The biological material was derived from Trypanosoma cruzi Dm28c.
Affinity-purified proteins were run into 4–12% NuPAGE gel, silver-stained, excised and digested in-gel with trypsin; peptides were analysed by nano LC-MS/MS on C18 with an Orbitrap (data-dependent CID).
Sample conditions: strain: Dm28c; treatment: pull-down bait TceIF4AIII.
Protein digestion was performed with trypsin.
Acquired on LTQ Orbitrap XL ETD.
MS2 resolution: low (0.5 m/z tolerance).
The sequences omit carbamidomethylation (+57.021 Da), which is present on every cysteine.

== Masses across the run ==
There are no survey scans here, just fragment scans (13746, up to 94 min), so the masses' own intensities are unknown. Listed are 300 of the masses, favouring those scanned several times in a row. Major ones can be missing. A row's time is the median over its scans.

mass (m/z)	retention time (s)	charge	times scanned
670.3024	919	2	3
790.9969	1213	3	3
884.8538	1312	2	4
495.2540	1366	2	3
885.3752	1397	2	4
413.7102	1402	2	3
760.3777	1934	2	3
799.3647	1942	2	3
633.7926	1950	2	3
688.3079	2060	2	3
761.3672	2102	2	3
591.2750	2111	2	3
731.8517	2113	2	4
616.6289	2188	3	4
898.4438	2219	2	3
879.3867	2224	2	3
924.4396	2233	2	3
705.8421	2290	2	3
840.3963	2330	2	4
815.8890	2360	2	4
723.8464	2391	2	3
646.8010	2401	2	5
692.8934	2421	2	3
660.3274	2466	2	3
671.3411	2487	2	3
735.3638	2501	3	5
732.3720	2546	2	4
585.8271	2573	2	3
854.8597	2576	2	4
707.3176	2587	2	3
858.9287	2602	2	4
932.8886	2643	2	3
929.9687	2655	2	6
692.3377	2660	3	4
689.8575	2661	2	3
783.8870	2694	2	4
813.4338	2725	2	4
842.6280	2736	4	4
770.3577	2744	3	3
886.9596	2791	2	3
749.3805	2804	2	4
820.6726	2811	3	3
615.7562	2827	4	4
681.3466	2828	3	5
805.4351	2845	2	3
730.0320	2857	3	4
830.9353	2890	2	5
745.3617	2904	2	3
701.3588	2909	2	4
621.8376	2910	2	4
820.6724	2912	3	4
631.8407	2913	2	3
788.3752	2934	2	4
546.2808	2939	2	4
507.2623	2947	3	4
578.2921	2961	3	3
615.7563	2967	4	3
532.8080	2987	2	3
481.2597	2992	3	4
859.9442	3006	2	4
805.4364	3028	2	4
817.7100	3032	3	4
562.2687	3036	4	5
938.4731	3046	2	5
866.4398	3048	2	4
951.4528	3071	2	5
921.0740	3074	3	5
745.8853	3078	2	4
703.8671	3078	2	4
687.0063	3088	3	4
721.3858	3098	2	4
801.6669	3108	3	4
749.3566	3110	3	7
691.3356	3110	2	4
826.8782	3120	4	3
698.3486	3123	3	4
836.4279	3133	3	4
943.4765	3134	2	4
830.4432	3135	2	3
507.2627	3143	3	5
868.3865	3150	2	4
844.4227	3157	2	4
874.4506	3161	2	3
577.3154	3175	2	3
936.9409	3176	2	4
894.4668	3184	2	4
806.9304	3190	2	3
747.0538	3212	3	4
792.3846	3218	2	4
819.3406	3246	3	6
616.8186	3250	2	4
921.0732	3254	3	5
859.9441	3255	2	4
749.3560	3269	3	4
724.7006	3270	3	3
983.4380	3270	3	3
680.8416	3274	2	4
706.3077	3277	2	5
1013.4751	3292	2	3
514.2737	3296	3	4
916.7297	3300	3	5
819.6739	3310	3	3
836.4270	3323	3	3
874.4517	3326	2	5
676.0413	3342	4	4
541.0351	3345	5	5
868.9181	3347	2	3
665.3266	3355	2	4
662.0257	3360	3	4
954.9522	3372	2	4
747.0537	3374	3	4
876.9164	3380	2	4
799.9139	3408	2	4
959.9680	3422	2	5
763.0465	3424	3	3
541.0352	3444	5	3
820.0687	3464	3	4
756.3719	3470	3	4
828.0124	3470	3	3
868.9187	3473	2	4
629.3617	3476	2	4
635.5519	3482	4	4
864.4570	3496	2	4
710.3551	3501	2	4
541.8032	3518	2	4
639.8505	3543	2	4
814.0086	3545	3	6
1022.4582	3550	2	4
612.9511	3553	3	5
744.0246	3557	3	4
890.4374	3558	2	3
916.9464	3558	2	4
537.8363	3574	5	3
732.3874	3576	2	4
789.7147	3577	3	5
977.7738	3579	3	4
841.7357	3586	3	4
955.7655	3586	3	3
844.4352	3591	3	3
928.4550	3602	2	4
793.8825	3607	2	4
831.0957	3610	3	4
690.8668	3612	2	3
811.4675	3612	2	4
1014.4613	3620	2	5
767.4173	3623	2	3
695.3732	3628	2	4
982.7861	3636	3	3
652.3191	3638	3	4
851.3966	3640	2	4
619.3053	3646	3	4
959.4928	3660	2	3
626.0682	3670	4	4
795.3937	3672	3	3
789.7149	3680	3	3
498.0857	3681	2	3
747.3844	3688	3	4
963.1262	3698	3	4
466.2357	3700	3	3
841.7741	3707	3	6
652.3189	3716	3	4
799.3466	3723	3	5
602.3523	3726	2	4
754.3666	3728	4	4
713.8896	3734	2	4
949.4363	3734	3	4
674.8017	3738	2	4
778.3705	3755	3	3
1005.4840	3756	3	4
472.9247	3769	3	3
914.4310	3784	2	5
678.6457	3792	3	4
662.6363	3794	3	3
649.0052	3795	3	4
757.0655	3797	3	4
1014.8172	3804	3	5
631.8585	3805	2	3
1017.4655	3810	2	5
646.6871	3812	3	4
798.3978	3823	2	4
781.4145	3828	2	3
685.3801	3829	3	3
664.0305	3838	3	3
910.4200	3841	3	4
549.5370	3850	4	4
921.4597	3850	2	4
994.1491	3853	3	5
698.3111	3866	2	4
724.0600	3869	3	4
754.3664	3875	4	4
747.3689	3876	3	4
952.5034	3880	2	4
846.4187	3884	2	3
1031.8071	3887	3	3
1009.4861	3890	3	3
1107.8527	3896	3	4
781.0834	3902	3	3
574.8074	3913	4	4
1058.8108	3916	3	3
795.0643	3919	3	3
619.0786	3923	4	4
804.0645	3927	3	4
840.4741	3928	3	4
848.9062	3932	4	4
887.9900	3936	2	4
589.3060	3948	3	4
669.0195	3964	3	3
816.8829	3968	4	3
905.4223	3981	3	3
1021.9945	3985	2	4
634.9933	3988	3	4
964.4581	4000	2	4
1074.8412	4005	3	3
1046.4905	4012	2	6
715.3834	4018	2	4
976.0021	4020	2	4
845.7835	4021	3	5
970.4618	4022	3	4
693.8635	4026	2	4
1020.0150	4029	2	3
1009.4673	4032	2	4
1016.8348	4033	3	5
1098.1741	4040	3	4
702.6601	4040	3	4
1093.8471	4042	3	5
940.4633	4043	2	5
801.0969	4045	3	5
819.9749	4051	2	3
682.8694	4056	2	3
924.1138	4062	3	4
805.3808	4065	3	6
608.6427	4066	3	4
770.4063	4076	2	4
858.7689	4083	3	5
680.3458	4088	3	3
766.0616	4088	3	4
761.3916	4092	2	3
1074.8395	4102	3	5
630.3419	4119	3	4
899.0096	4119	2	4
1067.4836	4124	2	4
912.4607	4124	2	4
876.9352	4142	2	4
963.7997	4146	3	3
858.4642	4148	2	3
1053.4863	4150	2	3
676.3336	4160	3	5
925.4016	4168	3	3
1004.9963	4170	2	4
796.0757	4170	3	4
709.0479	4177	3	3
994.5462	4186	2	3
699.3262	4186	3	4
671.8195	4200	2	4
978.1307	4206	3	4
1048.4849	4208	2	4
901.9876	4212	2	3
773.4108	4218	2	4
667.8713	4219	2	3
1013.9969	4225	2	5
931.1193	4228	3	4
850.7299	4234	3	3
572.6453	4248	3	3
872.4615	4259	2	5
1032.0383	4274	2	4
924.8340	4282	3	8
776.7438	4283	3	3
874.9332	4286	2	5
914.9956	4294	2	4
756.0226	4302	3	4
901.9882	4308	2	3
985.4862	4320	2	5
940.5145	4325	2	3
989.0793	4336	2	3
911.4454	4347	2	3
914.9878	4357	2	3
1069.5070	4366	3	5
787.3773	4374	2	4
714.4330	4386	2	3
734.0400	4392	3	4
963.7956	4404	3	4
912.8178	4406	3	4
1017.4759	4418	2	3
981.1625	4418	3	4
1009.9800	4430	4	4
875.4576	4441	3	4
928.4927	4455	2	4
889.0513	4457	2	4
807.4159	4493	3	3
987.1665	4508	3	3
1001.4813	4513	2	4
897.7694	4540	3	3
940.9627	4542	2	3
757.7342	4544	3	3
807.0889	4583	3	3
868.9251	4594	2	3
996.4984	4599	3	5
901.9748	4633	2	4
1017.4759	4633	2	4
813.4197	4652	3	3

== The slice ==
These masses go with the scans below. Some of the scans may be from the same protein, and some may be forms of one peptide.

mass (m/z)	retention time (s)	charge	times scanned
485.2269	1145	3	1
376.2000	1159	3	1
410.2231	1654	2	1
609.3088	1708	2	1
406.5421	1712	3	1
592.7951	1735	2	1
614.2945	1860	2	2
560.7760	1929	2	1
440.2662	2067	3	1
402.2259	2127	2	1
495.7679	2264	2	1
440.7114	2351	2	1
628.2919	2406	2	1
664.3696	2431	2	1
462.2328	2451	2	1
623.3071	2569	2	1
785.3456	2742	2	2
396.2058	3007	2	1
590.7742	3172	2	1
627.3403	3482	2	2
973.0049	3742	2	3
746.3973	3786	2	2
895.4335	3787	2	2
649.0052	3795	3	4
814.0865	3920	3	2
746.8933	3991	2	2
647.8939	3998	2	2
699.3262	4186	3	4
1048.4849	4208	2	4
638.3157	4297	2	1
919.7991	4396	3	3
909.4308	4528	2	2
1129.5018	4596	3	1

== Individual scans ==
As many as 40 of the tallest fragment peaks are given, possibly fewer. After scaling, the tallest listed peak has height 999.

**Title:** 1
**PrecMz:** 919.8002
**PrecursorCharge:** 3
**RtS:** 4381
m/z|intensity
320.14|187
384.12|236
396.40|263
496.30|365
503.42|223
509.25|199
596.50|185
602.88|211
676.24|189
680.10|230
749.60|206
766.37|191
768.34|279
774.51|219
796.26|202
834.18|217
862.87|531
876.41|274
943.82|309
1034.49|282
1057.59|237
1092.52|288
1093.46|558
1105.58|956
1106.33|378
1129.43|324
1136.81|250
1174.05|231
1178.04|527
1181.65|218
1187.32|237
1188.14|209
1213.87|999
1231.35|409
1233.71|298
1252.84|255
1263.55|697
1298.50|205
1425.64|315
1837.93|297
Proposed sequence: LGITYPEVYNM(ox)QVQAIM(ox)EAAVAVSK
Conf.: probable, 90%
Ion assignments:
503.42 → y5+
1034.49 → y10+
1105.58 → y11+
1233.71 → y12+
1187.32 → y21++
1425.64 → b12+
862.87 → b15++
1092.52 → b19++
1178.04 → b21++
774.51 → y8+ or b7+

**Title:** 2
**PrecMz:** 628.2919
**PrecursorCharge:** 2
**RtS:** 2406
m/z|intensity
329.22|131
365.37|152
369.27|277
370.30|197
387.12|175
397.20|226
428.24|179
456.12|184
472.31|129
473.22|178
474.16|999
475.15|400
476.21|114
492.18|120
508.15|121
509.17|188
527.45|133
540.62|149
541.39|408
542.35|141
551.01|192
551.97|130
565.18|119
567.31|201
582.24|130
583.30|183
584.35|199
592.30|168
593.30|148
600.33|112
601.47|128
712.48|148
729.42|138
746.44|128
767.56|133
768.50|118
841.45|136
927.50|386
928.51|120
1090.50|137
Proposed sequence: (fo)-HYCSLGIYSK
Conf.: probable, 85%
Ion assignments:
397.20 → y3+
567.31 → y5+
767.56 → y7+
927.50 → y8+
1090.50 → y9+
329.22 → b2+
746.44 → b6+
492.18 → y4-H2O+
841.45 → b7-H2O+
928.51 → y8+ 13C

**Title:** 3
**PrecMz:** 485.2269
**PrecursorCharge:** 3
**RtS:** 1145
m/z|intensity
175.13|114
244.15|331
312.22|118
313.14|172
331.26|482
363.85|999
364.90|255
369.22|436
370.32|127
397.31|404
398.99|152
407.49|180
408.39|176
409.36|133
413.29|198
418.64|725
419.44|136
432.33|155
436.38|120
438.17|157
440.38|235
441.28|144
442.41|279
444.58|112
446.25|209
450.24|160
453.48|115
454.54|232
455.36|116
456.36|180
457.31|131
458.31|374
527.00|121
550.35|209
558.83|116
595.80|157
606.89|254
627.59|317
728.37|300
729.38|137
Proposed sequence: SLHEM(ox)NPM(ox)LGHR
Conf.: confident, 99%
Ion assignments:
175.13 → y1+
312.22 → y2+
369.22 → y3+
363.85 → y6++
558.83 → y9++
627.59 → y10++
418.64 → y10+++
728.37 → b6+
413.29 → b7++
370.32 → y3+ 13C
729.38 → b6+ 13C

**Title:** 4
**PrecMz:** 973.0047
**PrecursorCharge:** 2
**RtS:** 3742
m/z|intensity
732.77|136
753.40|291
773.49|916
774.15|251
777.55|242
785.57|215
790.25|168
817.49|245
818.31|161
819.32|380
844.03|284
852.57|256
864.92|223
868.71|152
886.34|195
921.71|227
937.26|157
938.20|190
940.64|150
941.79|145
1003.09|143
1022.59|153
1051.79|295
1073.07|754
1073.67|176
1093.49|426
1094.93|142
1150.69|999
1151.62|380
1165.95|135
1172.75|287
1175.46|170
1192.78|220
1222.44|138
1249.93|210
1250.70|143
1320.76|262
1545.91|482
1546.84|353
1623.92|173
Proposed sequence: GLAASPGAAVGQIVFDADSAK
Conf.: probable, 90%
Ion assignments:
753.40 → y7+
1093.49 → y10+
1150.69 → y11+
1320.76 → y13+
1545.91 → y16+
773.49 → y16++
1192.78 → b14+
777.55 → b10-H2O+
1623.92 → b18-NH3+
852.57 → b11+ or y8+
1151.62 → y11+ 13C
1546.84 → y16+ 13C

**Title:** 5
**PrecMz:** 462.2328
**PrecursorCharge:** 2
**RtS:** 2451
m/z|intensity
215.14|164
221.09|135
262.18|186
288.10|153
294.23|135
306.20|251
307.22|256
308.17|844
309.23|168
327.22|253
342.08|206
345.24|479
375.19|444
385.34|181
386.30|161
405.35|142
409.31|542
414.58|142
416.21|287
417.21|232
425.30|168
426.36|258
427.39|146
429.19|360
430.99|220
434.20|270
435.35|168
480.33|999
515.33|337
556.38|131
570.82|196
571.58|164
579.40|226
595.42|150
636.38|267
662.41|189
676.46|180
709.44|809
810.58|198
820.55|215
Proposed sequence: (fo)-SATGVAFSR
Conf.: likely, 75%
Could also be: S(fo)ATGVAFSR - unlikely, 10%; SAT(fo)GVAFSR - unlikely, 5%
Ion assignments (top candidate):
262.18 → y2+
409.31 → y3+
480.33 → y4+
579.40 → y5+
636.38 → y6+
288.10 → b3+
345.24 → b4+
515.33 → b6+
662.41 → b7+
327.22 → b4-H2O+
426.36 → b5-H2O+

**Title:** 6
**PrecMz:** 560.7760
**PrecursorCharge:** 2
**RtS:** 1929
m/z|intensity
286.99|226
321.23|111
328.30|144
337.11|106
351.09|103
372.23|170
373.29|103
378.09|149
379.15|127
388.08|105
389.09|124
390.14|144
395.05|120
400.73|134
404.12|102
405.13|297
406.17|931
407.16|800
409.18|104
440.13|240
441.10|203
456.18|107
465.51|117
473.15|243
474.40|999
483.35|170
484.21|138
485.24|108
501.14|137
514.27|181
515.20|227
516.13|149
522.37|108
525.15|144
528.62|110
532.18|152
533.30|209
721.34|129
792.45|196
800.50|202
Proposed sequence: (ac)-MFGGQGEKPK
Conf.: confident, 98%
Ion assignments:
372.23 → y3+
501.14 → y4+
800.50 → y8+
400.73 → y8++
474.40 → y9++
321.23 → b2+
378.09 → b3+

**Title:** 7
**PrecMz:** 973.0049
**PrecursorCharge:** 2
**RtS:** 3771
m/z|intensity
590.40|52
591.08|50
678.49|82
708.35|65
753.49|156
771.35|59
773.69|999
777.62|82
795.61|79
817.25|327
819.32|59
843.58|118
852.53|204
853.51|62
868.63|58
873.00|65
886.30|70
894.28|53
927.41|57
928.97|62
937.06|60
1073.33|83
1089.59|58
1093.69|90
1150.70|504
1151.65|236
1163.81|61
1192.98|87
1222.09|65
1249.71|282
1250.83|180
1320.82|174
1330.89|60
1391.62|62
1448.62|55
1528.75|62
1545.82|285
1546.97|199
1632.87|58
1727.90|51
Same precursor as scan 4 and at about the same time. Recurring here: that scan's b14+, y7+, y11+, y13+, y16+ and y16++.
Proposed sequence: GLAASPGAAVGQIVFDADSAK
Conf.: confident, 99%
Ion assignments:
753.49 → y7+
1150.70 → y11+
1249.71 → y12+
1320.82 → y13+
1545.82 → y16+
773.69 → y16++
1632.87 → y17+
817.25 → y17++
795.61 → b10+
1192.98 → b14+
1727.90 → b19+
843.58 → y18-H2O++
678.49 → b9-H2O+
777.62 → b10-H2O+
852.53 → y8+ or b11+
1093.69 → y10+ or b13+
1151.65 → y11+ 13C
1250.83 → y12+ 13C
1546.97 → y16+ 13C

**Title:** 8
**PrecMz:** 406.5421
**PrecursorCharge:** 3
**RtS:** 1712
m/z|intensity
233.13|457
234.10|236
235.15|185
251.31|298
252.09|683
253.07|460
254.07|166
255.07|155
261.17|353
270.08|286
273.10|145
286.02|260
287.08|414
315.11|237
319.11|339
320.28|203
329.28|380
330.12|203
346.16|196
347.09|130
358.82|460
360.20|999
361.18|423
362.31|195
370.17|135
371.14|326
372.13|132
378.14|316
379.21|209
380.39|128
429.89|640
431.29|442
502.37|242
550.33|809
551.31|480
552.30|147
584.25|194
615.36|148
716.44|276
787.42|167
Proposed sequence: TAEETLAAAGQR
Conf.: probable, 90%
Ion assignments:
360.20 → y3+
502.37 → y5+
287.08 → y6++
716.44 → b7+
358.82 → b7++
429.89 → b9++
431.29 → y4+ or b4+
787.42 → b8+ or y8+

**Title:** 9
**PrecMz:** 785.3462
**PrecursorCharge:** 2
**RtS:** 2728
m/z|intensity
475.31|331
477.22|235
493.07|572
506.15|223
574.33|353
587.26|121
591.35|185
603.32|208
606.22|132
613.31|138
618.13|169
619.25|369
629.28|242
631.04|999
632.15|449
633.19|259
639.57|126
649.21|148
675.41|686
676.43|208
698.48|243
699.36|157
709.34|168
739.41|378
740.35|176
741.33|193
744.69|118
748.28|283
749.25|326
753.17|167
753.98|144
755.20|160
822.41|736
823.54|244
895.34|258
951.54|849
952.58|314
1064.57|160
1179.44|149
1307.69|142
Proposed sequence: DM(ox)QDIEFTVQDGR
Conf.: confident, 99%
Ion assignments:
475.31 → y4+
574.33 → y5+
675.41 → y6+
822.41 → y7+
951.54 → y8+
1064.57 → y9+
1179.44 → y10+
1307.69 → y11+
506.15 → b4+
619.25 → b5+
748.28 → b6+
895.34 → b7+
591.35 → a5+
676.43 → y6+ 13C
823.54 → y7+ 13C
952.58 → y8+ 13C

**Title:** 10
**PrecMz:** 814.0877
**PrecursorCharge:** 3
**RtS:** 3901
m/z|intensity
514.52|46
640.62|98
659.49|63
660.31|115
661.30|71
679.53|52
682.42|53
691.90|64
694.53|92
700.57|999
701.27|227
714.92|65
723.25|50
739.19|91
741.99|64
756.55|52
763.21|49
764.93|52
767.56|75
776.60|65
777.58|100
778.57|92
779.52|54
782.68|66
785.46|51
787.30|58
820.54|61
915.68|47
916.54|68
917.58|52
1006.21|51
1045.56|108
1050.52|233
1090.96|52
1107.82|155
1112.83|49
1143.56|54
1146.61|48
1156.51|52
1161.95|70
Proposed sequence: LLDPPLHEFVPHEDAAQAELAK
Conf.: probable, 90%
Ion assignments:
659.49 → y6+
916.54 → y9+
1045.56 → y10+
640.62 → y12++
1050.52 → y19++
700.57 → y19+++
1107.82 → y20++
739.19 → y20+++
915.68 → b8+
820.54 → b14++
694.53 → y19-H2O+++

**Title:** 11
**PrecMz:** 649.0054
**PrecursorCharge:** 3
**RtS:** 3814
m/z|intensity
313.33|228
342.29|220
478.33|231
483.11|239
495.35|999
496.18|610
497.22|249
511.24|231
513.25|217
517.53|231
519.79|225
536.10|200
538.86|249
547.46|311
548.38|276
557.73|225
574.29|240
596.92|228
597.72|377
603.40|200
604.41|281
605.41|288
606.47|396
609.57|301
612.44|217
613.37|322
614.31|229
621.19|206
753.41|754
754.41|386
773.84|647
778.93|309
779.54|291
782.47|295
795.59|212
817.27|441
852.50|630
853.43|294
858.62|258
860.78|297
Same neutral mass as scan 7, at another charge. Recurring here: that scan's b10+, y7+, y16++ and y17++.
Proposed sequence: GLAASPGAAVGQIVFDADSAK
Conf.: probable, 90%
Ion assignments:
606.47 → y6+
753.41 → y7+
773.84 → y16++
817.27 → y17++
313.33 → b4+
795.59 → b10+
596.92 → b14++
547.46 → y10++ or b13++
852.50 → y8+ or b11+
754.41 → y7+ 13C

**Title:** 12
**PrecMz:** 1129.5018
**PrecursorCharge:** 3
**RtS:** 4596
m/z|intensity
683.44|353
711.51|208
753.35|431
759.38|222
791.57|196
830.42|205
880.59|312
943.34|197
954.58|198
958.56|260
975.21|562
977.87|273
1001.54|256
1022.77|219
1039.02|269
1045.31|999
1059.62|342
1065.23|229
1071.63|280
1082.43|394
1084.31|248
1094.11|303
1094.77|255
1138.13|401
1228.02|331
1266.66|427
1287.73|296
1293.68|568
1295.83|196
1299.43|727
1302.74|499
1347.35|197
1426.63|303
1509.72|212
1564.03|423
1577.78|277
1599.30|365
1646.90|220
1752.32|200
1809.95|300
Proposed sequence: AAITADQIAEEADFFSFGTNDLTQM(ox)GCGFSR
Conf.: possible, 60%
Ion assignments:
683.44 → y6+
830.42 → y7+
958.56 → y8+
1059.62 → y9+
1287.73 → y11+
1266.66 → y22++
943.34 → b18++
1809.95 → b17-H2O+

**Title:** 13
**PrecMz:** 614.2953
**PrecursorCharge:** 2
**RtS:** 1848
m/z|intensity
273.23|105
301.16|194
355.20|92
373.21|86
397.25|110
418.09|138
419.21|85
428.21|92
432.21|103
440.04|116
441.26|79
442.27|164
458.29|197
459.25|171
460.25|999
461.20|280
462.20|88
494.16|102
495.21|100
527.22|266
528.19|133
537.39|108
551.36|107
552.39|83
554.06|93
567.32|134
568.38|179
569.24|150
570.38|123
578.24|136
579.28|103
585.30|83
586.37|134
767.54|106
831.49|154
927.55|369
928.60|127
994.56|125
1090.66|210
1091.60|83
Relative to scan 2, the neutral mass is about 27.99 Da lighter. Recurring here: that scan's y3+, y5+, y7+, y8+ and y9+. Moved by the same mass: that scan's b2+ to 301.16.
Proposed sequence: HYCSLGIYSK
Conf.: confident, 99%
Ion assignments:
397.25 → y3+
567.32 → y5+
767.54 → y7+
927.55 → y8+
1090.66 → y9+
301.16 → b2+
461.20 → b3+
831.49 → b7+
994.56 → b8+
273.23 → a2+
462.20 → b3+ 13C
928.60 → y8+ 13C
1091.60 → y9+ 13C

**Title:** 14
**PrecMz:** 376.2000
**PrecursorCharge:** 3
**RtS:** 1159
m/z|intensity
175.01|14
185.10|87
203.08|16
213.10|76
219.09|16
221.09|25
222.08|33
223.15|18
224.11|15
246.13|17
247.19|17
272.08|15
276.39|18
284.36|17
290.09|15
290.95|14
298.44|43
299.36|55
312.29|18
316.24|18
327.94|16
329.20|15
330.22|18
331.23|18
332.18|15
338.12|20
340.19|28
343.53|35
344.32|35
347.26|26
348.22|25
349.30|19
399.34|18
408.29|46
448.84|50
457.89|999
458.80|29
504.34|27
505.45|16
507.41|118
Proposed sequence: IVVETSDHAR
Conf.: confident, 99%
Ion assignments:
408.29 → y7++
457.89 → y8++
507.41 → y9++
213.10 → b2+
185.10 → a2+

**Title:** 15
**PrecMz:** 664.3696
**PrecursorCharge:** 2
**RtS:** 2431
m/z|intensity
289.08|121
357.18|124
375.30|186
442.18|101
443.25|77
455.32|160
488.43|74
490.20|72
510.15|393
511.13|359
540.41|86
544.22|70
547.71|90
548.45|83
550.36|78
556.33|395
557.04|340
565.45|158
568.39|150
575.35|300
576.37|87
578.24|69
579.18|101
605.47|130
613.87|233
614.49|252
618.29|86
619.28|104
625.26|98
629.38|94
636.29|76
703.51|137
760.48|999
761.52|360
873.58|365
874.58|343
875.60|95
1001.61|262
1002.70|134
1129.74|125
Proposed sequence: TPQQIGQSLSLR
Conf.: confident, 99%
Ion assignments:
375.30 → y3+
488.43 → y4+
575.35 → y5+
703.51 → y6+
760.48 → y7+
873.58 → y8+
1001.61 → y9+
1129.74 → y10+
565.45 → y10++
613.87 → y11++
455.32 → b4+
568.39 → b5+
625.26 → b6+
556.33 → y10-H2O++
550.36 → b5-H2O+
540.41 → a5+
576.37 → y5+ 13C
761.52 → y7+ 13C
1002.70 → y9+ 13C

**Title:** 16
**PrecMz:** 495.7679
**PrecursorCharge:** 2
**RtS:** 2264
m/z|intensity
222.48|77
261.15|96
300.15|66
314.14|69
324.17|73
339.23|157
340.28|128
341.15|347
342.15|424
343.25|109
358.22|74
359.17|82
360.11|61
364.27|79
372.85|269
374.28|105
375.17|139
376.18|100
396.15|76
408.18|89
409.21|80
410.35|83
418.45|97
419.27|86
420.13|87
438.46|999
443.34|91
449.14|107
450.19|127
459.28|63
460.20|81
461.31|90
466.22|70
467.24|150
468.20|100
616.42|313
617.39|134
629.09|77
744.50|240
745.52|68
Proposed sequence: DMKELLGGK
Conf.: confident, 99%
Ion assignments:
261.15 → y3+
374.28 → y4+
616.42 → y6+
744.50 → y7+
372.85 → y7++
438.46 → y8++
375.17 → b3+
358.22 → b3-NH3+
745.52 → y7+ 13C

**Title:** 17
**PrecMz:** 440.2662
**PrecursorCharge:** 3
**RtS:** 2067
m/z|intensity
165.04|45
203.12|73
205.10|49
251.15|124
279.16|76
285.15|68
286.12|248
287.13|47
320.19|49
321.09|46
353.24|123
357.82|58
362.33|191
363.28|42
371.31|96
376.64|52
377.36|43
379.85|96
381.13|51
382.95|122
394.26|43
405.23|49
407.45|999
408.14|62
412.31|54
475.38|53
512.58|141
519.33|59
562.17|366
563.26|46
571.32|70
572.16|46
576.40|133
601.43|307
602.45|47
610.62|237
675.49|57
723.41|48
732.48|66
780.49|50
Proposed sequence: VPVATVAAAHAALK
Conf.: probable, 90%
Ion assignments:
376.64 → y8++
512.58 → y11++
562.17 → y12++
610.62 → y13++
407.45 → y13+++
780.49 → b9+
601.43 → y13-H2O++

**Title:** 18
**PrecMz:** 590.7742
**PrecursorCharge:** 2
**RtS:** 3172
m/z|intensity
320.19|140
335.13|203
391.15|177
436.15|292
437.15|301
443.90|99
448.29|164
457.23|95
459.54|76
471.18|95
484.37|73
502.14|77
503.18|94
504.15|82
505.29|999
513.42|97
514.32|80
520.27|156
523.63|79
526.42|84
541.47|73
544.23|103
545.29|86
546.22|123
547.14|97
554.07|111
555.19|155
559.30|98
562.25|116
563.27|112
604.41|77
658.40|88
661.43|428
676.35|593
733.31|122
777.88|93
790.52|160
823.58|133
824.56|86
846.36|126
Proposed sequence: (fo)-SFGAEGVGLCR
Conf.: likely, 80%
Could also be: S(fo)FGAEGVGLCR - unlikely, 5%
Ion assignments (top candidate):
335.13 → y2+
448.29 → y3+
505.29 → y4+
604.41 → y5+
661.43 → y6+
790.52 → y7+
320.19 → b3+
391.15 → b4+
520.27 → b5+
676.35 → b7+
733.31 → b8+
846.36 → b9+
502.14 → b5-H2O+
559.30 → b6-H2O+
658.40 → b7-H2O+

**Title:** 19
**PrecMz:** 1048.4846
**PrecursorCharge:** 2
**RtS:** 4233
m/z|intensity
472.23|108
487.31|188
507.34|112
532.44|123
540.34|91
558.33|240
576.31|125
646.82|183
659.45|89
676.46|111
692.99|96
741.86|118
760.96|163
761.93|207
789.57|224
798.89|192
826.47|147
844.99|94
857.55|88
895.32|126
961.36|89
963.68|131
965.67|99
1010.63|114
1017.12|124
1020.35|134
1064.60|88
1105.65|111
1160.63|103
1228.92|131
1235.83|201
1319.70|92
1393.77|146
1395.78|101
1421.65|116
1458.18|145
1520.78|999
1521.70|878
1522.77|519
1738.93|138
Proposed sequence: SGAAASMPGMMDTVLNLGMNK
Conf.: probable, 90%
Ion assignments:
676.46 → y6+
789.57 → y7+
1235.83 → y11+
1520.78 → y14+
760.96 → y14++
826.47 → y15++
1738.93 → y16+
576.31 → b7+
659.45 → y6-NH3+
558.33 → b7-H2O+
1521.70 → y14+ 13C

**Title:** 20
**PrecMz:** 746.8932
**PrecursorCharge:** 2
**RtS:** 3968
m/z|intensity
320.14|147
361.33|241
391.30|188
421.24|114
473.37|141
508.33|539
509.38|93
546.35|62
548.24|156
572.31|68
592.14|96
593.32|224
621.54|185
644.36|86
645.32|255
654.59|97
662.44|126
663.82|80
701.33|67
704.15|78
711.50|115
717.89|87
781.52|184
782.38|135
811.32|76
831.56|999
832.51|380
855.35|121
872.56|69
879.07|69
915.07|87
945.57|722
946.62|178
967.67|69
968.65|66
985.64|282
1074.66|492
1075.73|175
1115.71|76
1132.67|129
Proposed sequence: FGDVENPLLFSVR
Conf.: confident, 99%
Ion assignments:
361.33 → y3+
508.33 → y4+
621.54 → y5+
831.56 → y7+
945.57 → y8+
473.37 → y8++
1074.66 → y9+
320.14 → b3+
548.24 → b5+
662.44 → b6+
872.56 → b8+
985.64 → b9+
1132.67 → b10+
644.36 → b6-H2O+
645.32 → b6-NH3+
967.67 → b9-H2O+
1115.71 → b10-NH3+
391.30 → a4+
509.38 → y4+ 13C
832.51 → y7+ 13C
946.62 → y8+ 13C
1075.73 → y9+ 13C

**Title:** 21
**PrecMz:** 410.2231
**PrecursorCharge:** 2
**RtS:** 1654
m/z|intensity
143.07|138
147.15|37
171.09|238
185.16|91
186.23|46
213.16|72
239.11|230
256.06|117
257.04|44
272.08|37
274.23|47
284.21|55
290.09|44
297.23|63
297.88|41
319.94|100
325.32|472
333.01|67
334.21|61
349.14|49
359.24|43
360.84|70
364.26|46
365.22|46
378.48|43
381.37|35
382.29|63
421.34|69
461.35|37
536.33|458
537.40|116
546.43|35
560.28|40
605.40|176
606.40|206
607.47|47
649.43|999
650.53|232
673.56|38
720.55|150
Proposed sequence: VAIDM(ox)VR
Conf.: confident, 99%
Ion assignments:
274.23 → y2+
421.34 → y3+
536.33 → y4+
649.43 → y5+
325.32 → y5++
720.55 → y6+
360.84 → y6++
171.09 → b2+
284.21 → b3+
546.43 → b5+
381.37 → b4-H2O+
143.07 → a2+
537.40 → y4+ 13C
650.53 → y5+ 13C

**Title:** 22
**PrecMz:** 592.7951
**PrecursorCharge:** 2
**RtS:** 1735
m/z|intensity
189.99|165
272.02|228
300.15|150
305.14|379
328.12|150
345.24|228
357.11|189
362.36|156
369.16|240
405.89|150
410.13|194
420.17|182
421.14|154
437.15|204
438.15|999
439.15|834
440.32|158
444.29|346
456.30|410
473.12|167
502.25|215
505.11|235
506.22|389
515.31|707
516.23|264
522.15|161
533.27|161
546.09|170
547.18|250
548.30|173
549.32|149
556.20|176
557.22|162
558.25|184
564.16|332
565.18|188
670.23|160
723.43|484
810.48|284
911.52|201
Proposed sequence: (fo)-GGMTSHAAVVAR
Conf.: likely, 70%
Ion assignments:
345.24 → y3+
444.29 → y4+
515.31 → y5+
723.43 → y7+
810.48 → y8+
405.89 → y8++
911.52 → y9+
456.30 → y9++
300.15 → b6++
670.23 → b7+
506.22 → b11++
357.11 → b4-H2O+
516.23 → y5+ 13C

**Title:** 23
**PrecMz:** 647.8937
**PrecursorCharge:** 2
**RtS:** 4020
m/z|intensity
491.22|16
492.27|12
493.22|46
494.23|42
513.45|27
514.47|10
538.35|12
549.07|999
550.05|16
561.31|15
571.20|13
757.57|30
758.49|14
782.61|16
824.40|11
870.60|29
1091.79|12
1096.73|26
Proposed sequence: VVPEIMIPLVGK
Conf.: probable, 90%
Ion assignments:
513.45 → y5+
757.57 → y7+
870.60 → y8+
1096.73 → y10+
549.07 → y10++
1091.79 → b10+
514.47 → y5+ 13C
758.49 → y7+ 13C

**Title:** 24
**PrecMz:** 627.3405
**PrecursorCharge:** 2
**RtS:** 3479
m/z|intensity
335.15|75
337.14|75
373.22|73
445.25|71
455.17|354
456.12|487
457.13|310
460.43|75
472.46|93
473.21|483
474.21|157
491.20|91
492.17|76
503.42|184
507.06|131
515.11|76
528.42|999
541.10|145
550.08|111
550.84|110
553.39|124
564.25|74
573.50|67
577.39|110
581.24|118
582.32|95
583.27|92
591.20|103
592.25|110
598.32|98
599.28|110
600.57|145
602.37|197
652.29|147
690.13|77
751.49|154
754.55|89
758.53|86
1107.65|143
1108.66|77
Proposed sequence: (fo)-GLPQEVVEQVK
Conf.: probable, 85%
Ion assignments:
503.42 → y4+
602.37 → y5+
528.42 → y9++
553.39 → b5+
652.29 → b6+
751.49 → b7+
1107.65 → b10+
1108.66 → b10+ 13C

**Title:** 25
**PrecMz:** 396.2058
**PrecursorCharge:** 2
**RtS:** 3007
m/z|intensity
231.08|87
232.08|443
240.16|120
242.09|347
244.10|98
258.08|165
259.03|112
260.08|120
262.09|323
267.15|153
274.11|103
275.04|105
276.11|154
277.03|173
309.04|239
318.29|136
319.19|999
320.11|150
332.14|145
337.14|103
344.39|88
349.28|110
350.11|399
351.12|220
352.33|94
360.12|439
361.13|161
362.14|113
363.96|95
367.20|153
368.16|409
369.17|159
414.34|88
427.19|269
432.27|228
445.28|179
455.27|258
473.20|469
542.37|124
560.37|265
Proposed sequence: (pyro)-QFTLSGR
Conf.: probable, 95%
Ion assignments:
232.08 → y2+
319.19 → y3+
432.27 → y4+
360.12 → b3+
473.20 → b4+
242.09 → b2-NH3+
231.08 → a2+
332.14 → a3+

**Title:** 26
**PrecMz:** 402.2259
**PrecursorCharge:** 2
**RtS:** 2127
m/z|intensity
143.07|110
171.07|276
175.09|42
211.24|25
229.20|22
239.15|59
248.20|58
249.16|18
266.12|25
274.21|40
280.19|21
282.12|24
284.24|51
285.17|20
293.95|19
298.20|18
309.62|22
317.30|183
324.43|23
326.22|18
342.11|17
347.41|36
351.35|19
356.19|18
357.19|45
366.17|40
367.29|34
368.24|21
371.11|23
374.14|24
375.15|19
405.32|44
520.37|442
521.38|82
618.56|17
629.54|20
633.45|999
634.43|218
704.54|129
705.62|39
Compared with scan 21, this peptide measures about 15.99 Da lighter. The peaks in common include scan 21's b2+, b3+ and y2+. Shifted by that mass, divided by the ion's charge: that scan's y3+ to 405.32, y4+ to 520.37, y5+ to 633.45, y5++ to 317.30, y6+ to 704.54.
Proposed sequence: VAIDMVR
Conf.: confident, 99%
Ion assignments:
175.09 → y1+
274.21 → y2+
405.32 → y3+
520.37 → y4+
633.45 → y5+
317.30 → y5++
704.54 → y6+
171.07 → b2+
284.24 → b3+
629.54 → b6+
266.12 → b3-H2O+
143.07 → a2+
521.38 → y4+ 13C
634.43 → y5+ 13C
705.62 → y6+ 13C

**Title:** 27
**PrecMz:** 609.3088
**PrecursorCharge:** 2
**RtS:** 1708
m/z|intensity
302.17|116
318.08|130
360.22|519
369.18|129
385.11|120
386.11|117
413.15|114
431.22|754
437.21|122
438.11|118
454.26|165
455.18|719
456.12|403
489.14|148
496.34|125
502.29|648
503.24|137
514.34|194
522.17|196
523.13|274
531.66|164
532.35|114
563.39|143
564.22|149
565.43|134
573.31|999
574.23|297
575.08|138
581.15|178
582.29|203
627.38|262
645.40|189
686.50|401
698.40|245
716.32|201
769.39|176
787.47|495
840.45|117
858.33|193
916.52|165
Same neutral mass as scan 8, at another charge and at about the same time. Recurring here: scan 8's b7+, y3+ and y5+.
Proposed sequence: TAEETLAAAGQR
Conf.: confident, 99%
Ion assignments:
360.22 → y3+
502.29 → y5+
573.31 → y6+
686.50 → y7+
787.47 → y8+
916.52 → y9+
302.17 → b3+
532.35 → b5+
645.40 → b6+
716.32 → b7+
858.33 → b9+
413.15 → b4-H2O+
627.38 → b6-H2O+
698.40 → b7-H2O+
769.39 → b8-H2O+
840.45 → b9-H2O+
431.22 → y4+ or b4+
503.24 → y5+ 13C
574.23 → y6+ 13C

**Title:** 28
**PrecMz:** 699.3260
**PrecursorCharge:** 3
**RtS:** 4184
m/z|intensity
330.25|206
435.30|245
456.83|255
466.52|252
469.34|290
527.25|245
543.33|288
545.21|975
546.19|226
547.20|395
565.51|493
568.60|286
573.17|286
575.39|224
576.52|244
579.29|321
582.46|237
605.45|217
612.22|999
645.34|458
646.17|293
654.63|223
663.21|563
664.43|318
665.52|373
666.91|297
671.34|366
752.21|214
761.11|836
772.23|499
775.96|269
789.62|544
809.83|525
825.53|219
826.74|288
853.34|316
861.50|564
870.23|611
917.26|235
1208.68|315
Same neutral mass as scan 19, in a different charge state. The peaks in common include that scan's b7+, y7+, y14++ and y15++.
Proposed sequence: SGAAASMPGMMDTVLNLGMNK
Conf.: probable, 90%
Ion assignments:
789.62 → y7+
761.11 → y14++
826.74 → y15++
870.23 → y16++
576.52 → b7+
861.50 → b10+
1208.68 → b13+
654.63 → b14++
853.34 → b18++
752.21 → y14-H2O++
645.34 → b14-H2O++ or a8+

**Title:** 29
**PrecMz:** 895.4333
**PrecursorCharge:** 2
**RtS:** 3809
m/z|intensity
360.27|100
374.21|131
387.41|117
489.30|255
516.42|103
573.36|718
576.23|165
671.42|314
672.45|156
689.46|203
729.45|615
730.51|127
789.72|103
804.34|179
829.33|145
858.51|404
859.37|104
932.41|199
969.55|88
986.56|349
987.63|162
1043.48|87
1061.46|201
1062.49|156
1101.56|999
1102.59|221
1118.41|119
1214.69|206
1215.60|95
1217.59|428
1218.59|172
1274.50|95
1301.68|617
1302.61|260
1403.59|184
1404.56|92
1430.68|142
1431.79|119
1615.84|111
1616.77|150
Proposed sequence: DPFESIDQEGVGELVR
Conf.: confident, 99%
Ion assignments:
387.41 → y3+
516.42 → y4+
573.36 → y5+
672.45 → y6+
729.45 → y7+
858.51 → y8+
986.56 → y9+
1101.56 → y10+
1214.69 → y11+
1301.68 → y12+
1430.68 → y13+
789.72 → y14++
360.27 → b3+
489.30 → b4+
576.23 → b5+
689.46 → b6+
804.34 → b7+
932.41 → b8+
1061.46 → b9+
1118.41 → b10+
1217.59 → b11+
1274.50 → b12+
1403.59 → b13+
1615.84 → b15+
969.55 → y9-NH3+
671.42 → b6-H2O+
1043.48 → b9-H2O+
730.51 → y7+ 13C
859.37 → y8+ 13C
987.63 → y9+ 13C
1062.49 → b9+ 13C
1102.59 → y10+ 13C
1215.60 → y11+ 13C
1218.59 → b11+ 13C
1302.61 → y12+ 13C
1404.56 → b13+ 13C
1431.79 → y13+ 13C

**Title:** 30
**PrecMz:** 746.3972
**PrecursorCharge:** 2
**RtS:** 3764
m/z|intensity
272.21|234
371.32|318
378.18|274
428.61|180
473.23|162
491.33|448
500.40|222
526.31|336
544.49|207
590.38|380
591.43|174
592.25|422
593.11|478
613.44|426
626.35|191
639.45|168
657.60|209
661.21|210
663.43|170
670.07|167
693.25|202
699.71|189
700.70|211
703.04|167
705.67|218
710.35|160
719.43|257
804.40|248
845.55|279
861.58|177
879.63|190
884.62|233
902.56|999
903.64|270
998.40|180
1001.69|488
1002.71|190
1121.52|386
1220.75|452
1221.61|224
Proposed sequence: VDYIVGTMIEVPR
Conf.: confident, 99%
Ion assignments:
272.21 → y2+
371.32 → y3+
500.40 → y4+
613.44 → y5+
845.55 → y7+
902.56 → y8+
1001.69 → y9+
639.45 → y11++
378.18 → b3+
491.33 → b4+
590.38 → b5+
879.63 → b8+
1121.52 → b10+
1220.75 → b11+
884.62 → y8-H2O+
473.23 → b4-H2O+
861.58 → b8-H2O+
591.43 → b5+ 13C
903.64 → y8+ 13C
1002.71 → y9+ 13C
1221.61 → b11+ 13C

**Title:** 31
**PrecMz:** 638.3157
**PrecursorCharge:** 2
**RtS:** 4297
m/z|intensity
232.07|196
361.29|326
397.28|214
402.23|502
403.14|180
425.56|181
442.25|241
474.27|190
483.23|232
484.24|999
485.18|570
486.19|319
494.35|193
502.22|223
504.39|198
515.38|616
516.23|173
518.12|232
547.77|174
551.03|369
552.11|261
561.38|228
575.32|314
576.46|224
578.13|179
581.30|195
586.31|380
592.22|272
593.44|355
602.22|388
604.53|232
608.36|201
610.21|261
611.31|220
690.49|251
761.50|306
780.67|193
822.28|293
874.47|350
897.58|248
Proposed sequence: (fo)-EMILADTLEGR
Conf.: probable, 90%
Ion assignments:
232.07 → y2+
361.29 → y3+
474.27 → y4+
575.32 → y5+
690.49 → y6+
761.50 → y7+
874.47 → y8+
494.35 → y9++
402.23 → b3+
515.38 → b4+
586.31 → b5+
897.58 → b8-H2O+
403.14 → b3+ 13C
516.23 → b4+ 13C

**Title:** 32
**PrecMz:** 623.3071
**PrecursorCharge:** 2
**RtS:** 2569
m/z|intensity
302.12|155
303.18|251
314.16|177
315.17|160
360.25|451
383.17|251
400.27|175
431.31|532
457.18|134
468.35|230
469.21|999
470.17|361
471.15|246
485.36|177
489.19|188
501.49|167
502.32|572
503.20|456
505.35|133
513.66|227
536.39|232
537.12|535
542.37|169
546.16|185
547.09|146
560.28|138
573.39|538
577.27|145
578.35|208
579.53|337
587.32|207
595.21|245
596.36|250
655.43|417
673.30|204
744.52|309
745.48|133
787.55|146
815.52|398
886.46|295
Compared with scan 8, this peptide measures about 28.00 Da heavier. Shared peaks include scan 8's y3+ and y5+. Shifted by that mass: that scan's b7+ to 744.52.
Proposed sequence: TAEET(fo)LAAAGQR
Conf.: likely, 70%
Could also be: (fo)-TAEETLAAAGQR - unlikely, 15%
Ion assignments (top candidate):
303.18 → y2+
360.25 → y3+
431.31 → y4+
502.32 → y5+
573.39 → y6+
815.52 → y8+
302.12 → b3+
560.28 → b5+
673.30 → b6+
744.52 → b7+
886.46 → b9+
485.36 → y5-NH3+
542.37 → b5-H2O+
745.48 → b7+ 13C

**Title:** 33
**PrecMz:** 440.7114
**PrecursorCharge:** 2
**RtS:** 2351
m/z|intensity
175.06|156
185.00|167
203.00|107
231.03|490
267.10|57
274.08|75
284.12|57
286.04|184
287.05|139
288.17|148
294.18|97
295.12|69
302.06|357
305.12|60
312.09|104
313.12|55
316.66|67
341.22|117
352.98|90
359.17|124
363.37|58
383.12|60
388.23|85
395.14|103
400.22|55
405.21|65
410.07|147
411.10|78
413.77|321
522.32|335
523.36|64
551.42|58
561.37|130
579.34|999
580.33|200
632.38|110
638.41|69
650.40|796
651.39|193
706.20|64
Proposed sequence: DDAGSFLR
Conf.: confident, 99%
Ion assignments:
175.06 → y1+
288.17 → y2+
522.32 → y4+
579.34 → y5+
650.40 → y6+
383.12 → y7++
231.03 → b2+
302.06 → b3+
359.17 → b4+
706.20 → b7+
561.37 → y5-H2O+
632.38 → y6-H2O+
316.66 → y6-H2O++
284.12 → b3-H2O+
203.00 → a2+
274.08 → a3+
523.36 → y4+ 13C
580.33 → y5+ 13C
651.39 → y6+ 13C

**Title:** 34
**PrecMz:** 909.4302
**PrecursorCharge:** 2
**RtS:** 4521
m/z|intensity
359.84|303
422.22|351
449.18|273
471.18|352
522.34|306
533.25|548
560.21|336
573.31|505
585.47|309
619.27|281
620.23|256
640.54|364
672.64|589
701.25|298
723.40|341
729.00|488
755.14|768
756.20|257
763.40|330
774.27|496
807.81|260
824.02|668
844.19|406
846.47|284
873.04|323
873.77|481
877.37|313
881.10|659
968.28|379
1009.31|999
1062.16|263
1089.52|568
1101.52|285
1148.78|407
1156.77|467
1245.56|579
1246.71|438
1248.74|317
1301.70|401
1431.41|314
Proposed sequence: (fo)-DPFESIDQEGVGELVR
Conf.: unlikely, 35%
Ion assignments:
573.31 → y5+
672.64 → y6+
1101.52 → y10+
1301.70 → y12+
1089.52 → b9+
1245.56 → b11+
1246.71 → b11+ 13C

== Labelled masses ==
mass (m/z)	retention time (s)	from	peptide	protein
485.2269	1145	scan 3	SLHEM(ox)NPM(ox)LGHR	ppdk2
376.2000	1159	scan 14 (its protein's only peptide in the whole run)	IVVETSDHAR	Major vault protein (V5AUX6) (rests on one peptide)
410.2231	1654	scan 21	VAIDM(ox)VR	ppdk2
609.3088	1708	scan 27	TAEETLAAAGQR	ppdk2
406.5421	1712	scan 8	TAEETLAAAGQR	ppdk2
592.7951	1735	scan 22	(fo)-GGMTSHAAVVAR (uncertain)	ppdk2, if the peptide is right
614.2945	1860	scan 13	HYCSLGIYSK	ppdk2
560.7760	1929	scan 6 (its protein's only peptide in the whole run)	(ac)-MFGGQGEKPK	Importin subunit alpha (V5B924) (rests on one peptide)
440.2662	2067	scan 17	VPVATVAAAHAALK	ppdk2
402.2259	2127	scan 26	VAIDMVR	ppdk2
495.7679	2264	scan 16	DMKELLGGK	ppdk2
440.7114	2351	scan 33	DDAGSFLR	ppdk2
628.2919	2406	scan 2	(fo)-HYCSLGIYSK	ppdk2
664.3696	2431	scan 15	TPQQIGQSLSLR	ppdk2
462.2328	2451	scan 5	(fo)-SATGVAFSR (site uncertain)	ppdk2
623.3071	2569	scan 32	TAEET(fo)LAAAGQR (site uncertain)	ppdk2
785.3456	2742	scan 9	DM(ox)QDIEFTVQDGR	ppdk2
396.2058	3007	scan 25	(pyro)-QFTLSGR	ppdk2
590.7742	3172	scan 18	(fo)-SFGAEGVGLCR (site uncertain)	ppdk2
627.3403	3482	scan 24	(fo)-GLPQEVVEQVK	ppdk2
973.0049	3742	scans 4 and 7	GLAASPGAAVGQIVFDADSAK	ppdk2
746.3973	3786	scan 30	VDYIVGTMIEVPR	ppdk2
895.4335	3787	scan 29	DPFESIDQEGVGELVR	ppdk2
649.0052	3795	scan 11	GLAASPGAAVGQIVFDADSAK	ppdk2
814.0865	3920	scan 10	LLDPPLHEFVPHEDAAQAELAK	ppdk2
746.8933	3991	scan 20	FGDVENPLLFSVR	ppdk2
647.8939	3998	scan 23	VVPEIMIPLVGK	ppdk2
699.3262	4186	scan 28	SGAAASMPGMMDTVLNLGMNK	ppdk2
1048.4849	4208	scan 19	SGAAASMPGMMDTVLNLGMNK	ppdk2
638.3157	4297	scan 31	(fo)-EMILADTLEGR	ppdk2
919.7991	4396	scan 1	LGITYPEVYNM(ox)QVQAIM(ox)EAAVAVSK	ppdk2
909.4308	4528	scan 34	(fo)-DPFESIDQEGVGELVR (only a guess)	ppdk2, if the peptide is right
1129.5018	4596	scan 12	AAITADQIAEEADFFSFGTNDLTQM(ox)GCGFSR (uncertain)	ppdk2, if the peptide is right

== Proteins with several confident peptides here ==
- Scans 1, 2, 3, 4, 5, 7, 8, 9, 10, 11, 13, 15, 16, 17, 18, 19, 20, 21, 23, 24, 25, 26, 27, 28, 29, 30, 31, 32 and 33: 22 peptides of Pyruvate, phosphate dikinase (ppdk2, Q9GN79). These scans cover residues 20-28, 61-71, 85-118, 256-264, 292-303, 346-358, 377-383, 423-443, 508-514, 577-587, 603-613, 644-665, 680-691, 695-719, 724-735, 749-773, 805-838 and 884-897 of its 913 residues. Scans 12, 22 and 34 may belong here too.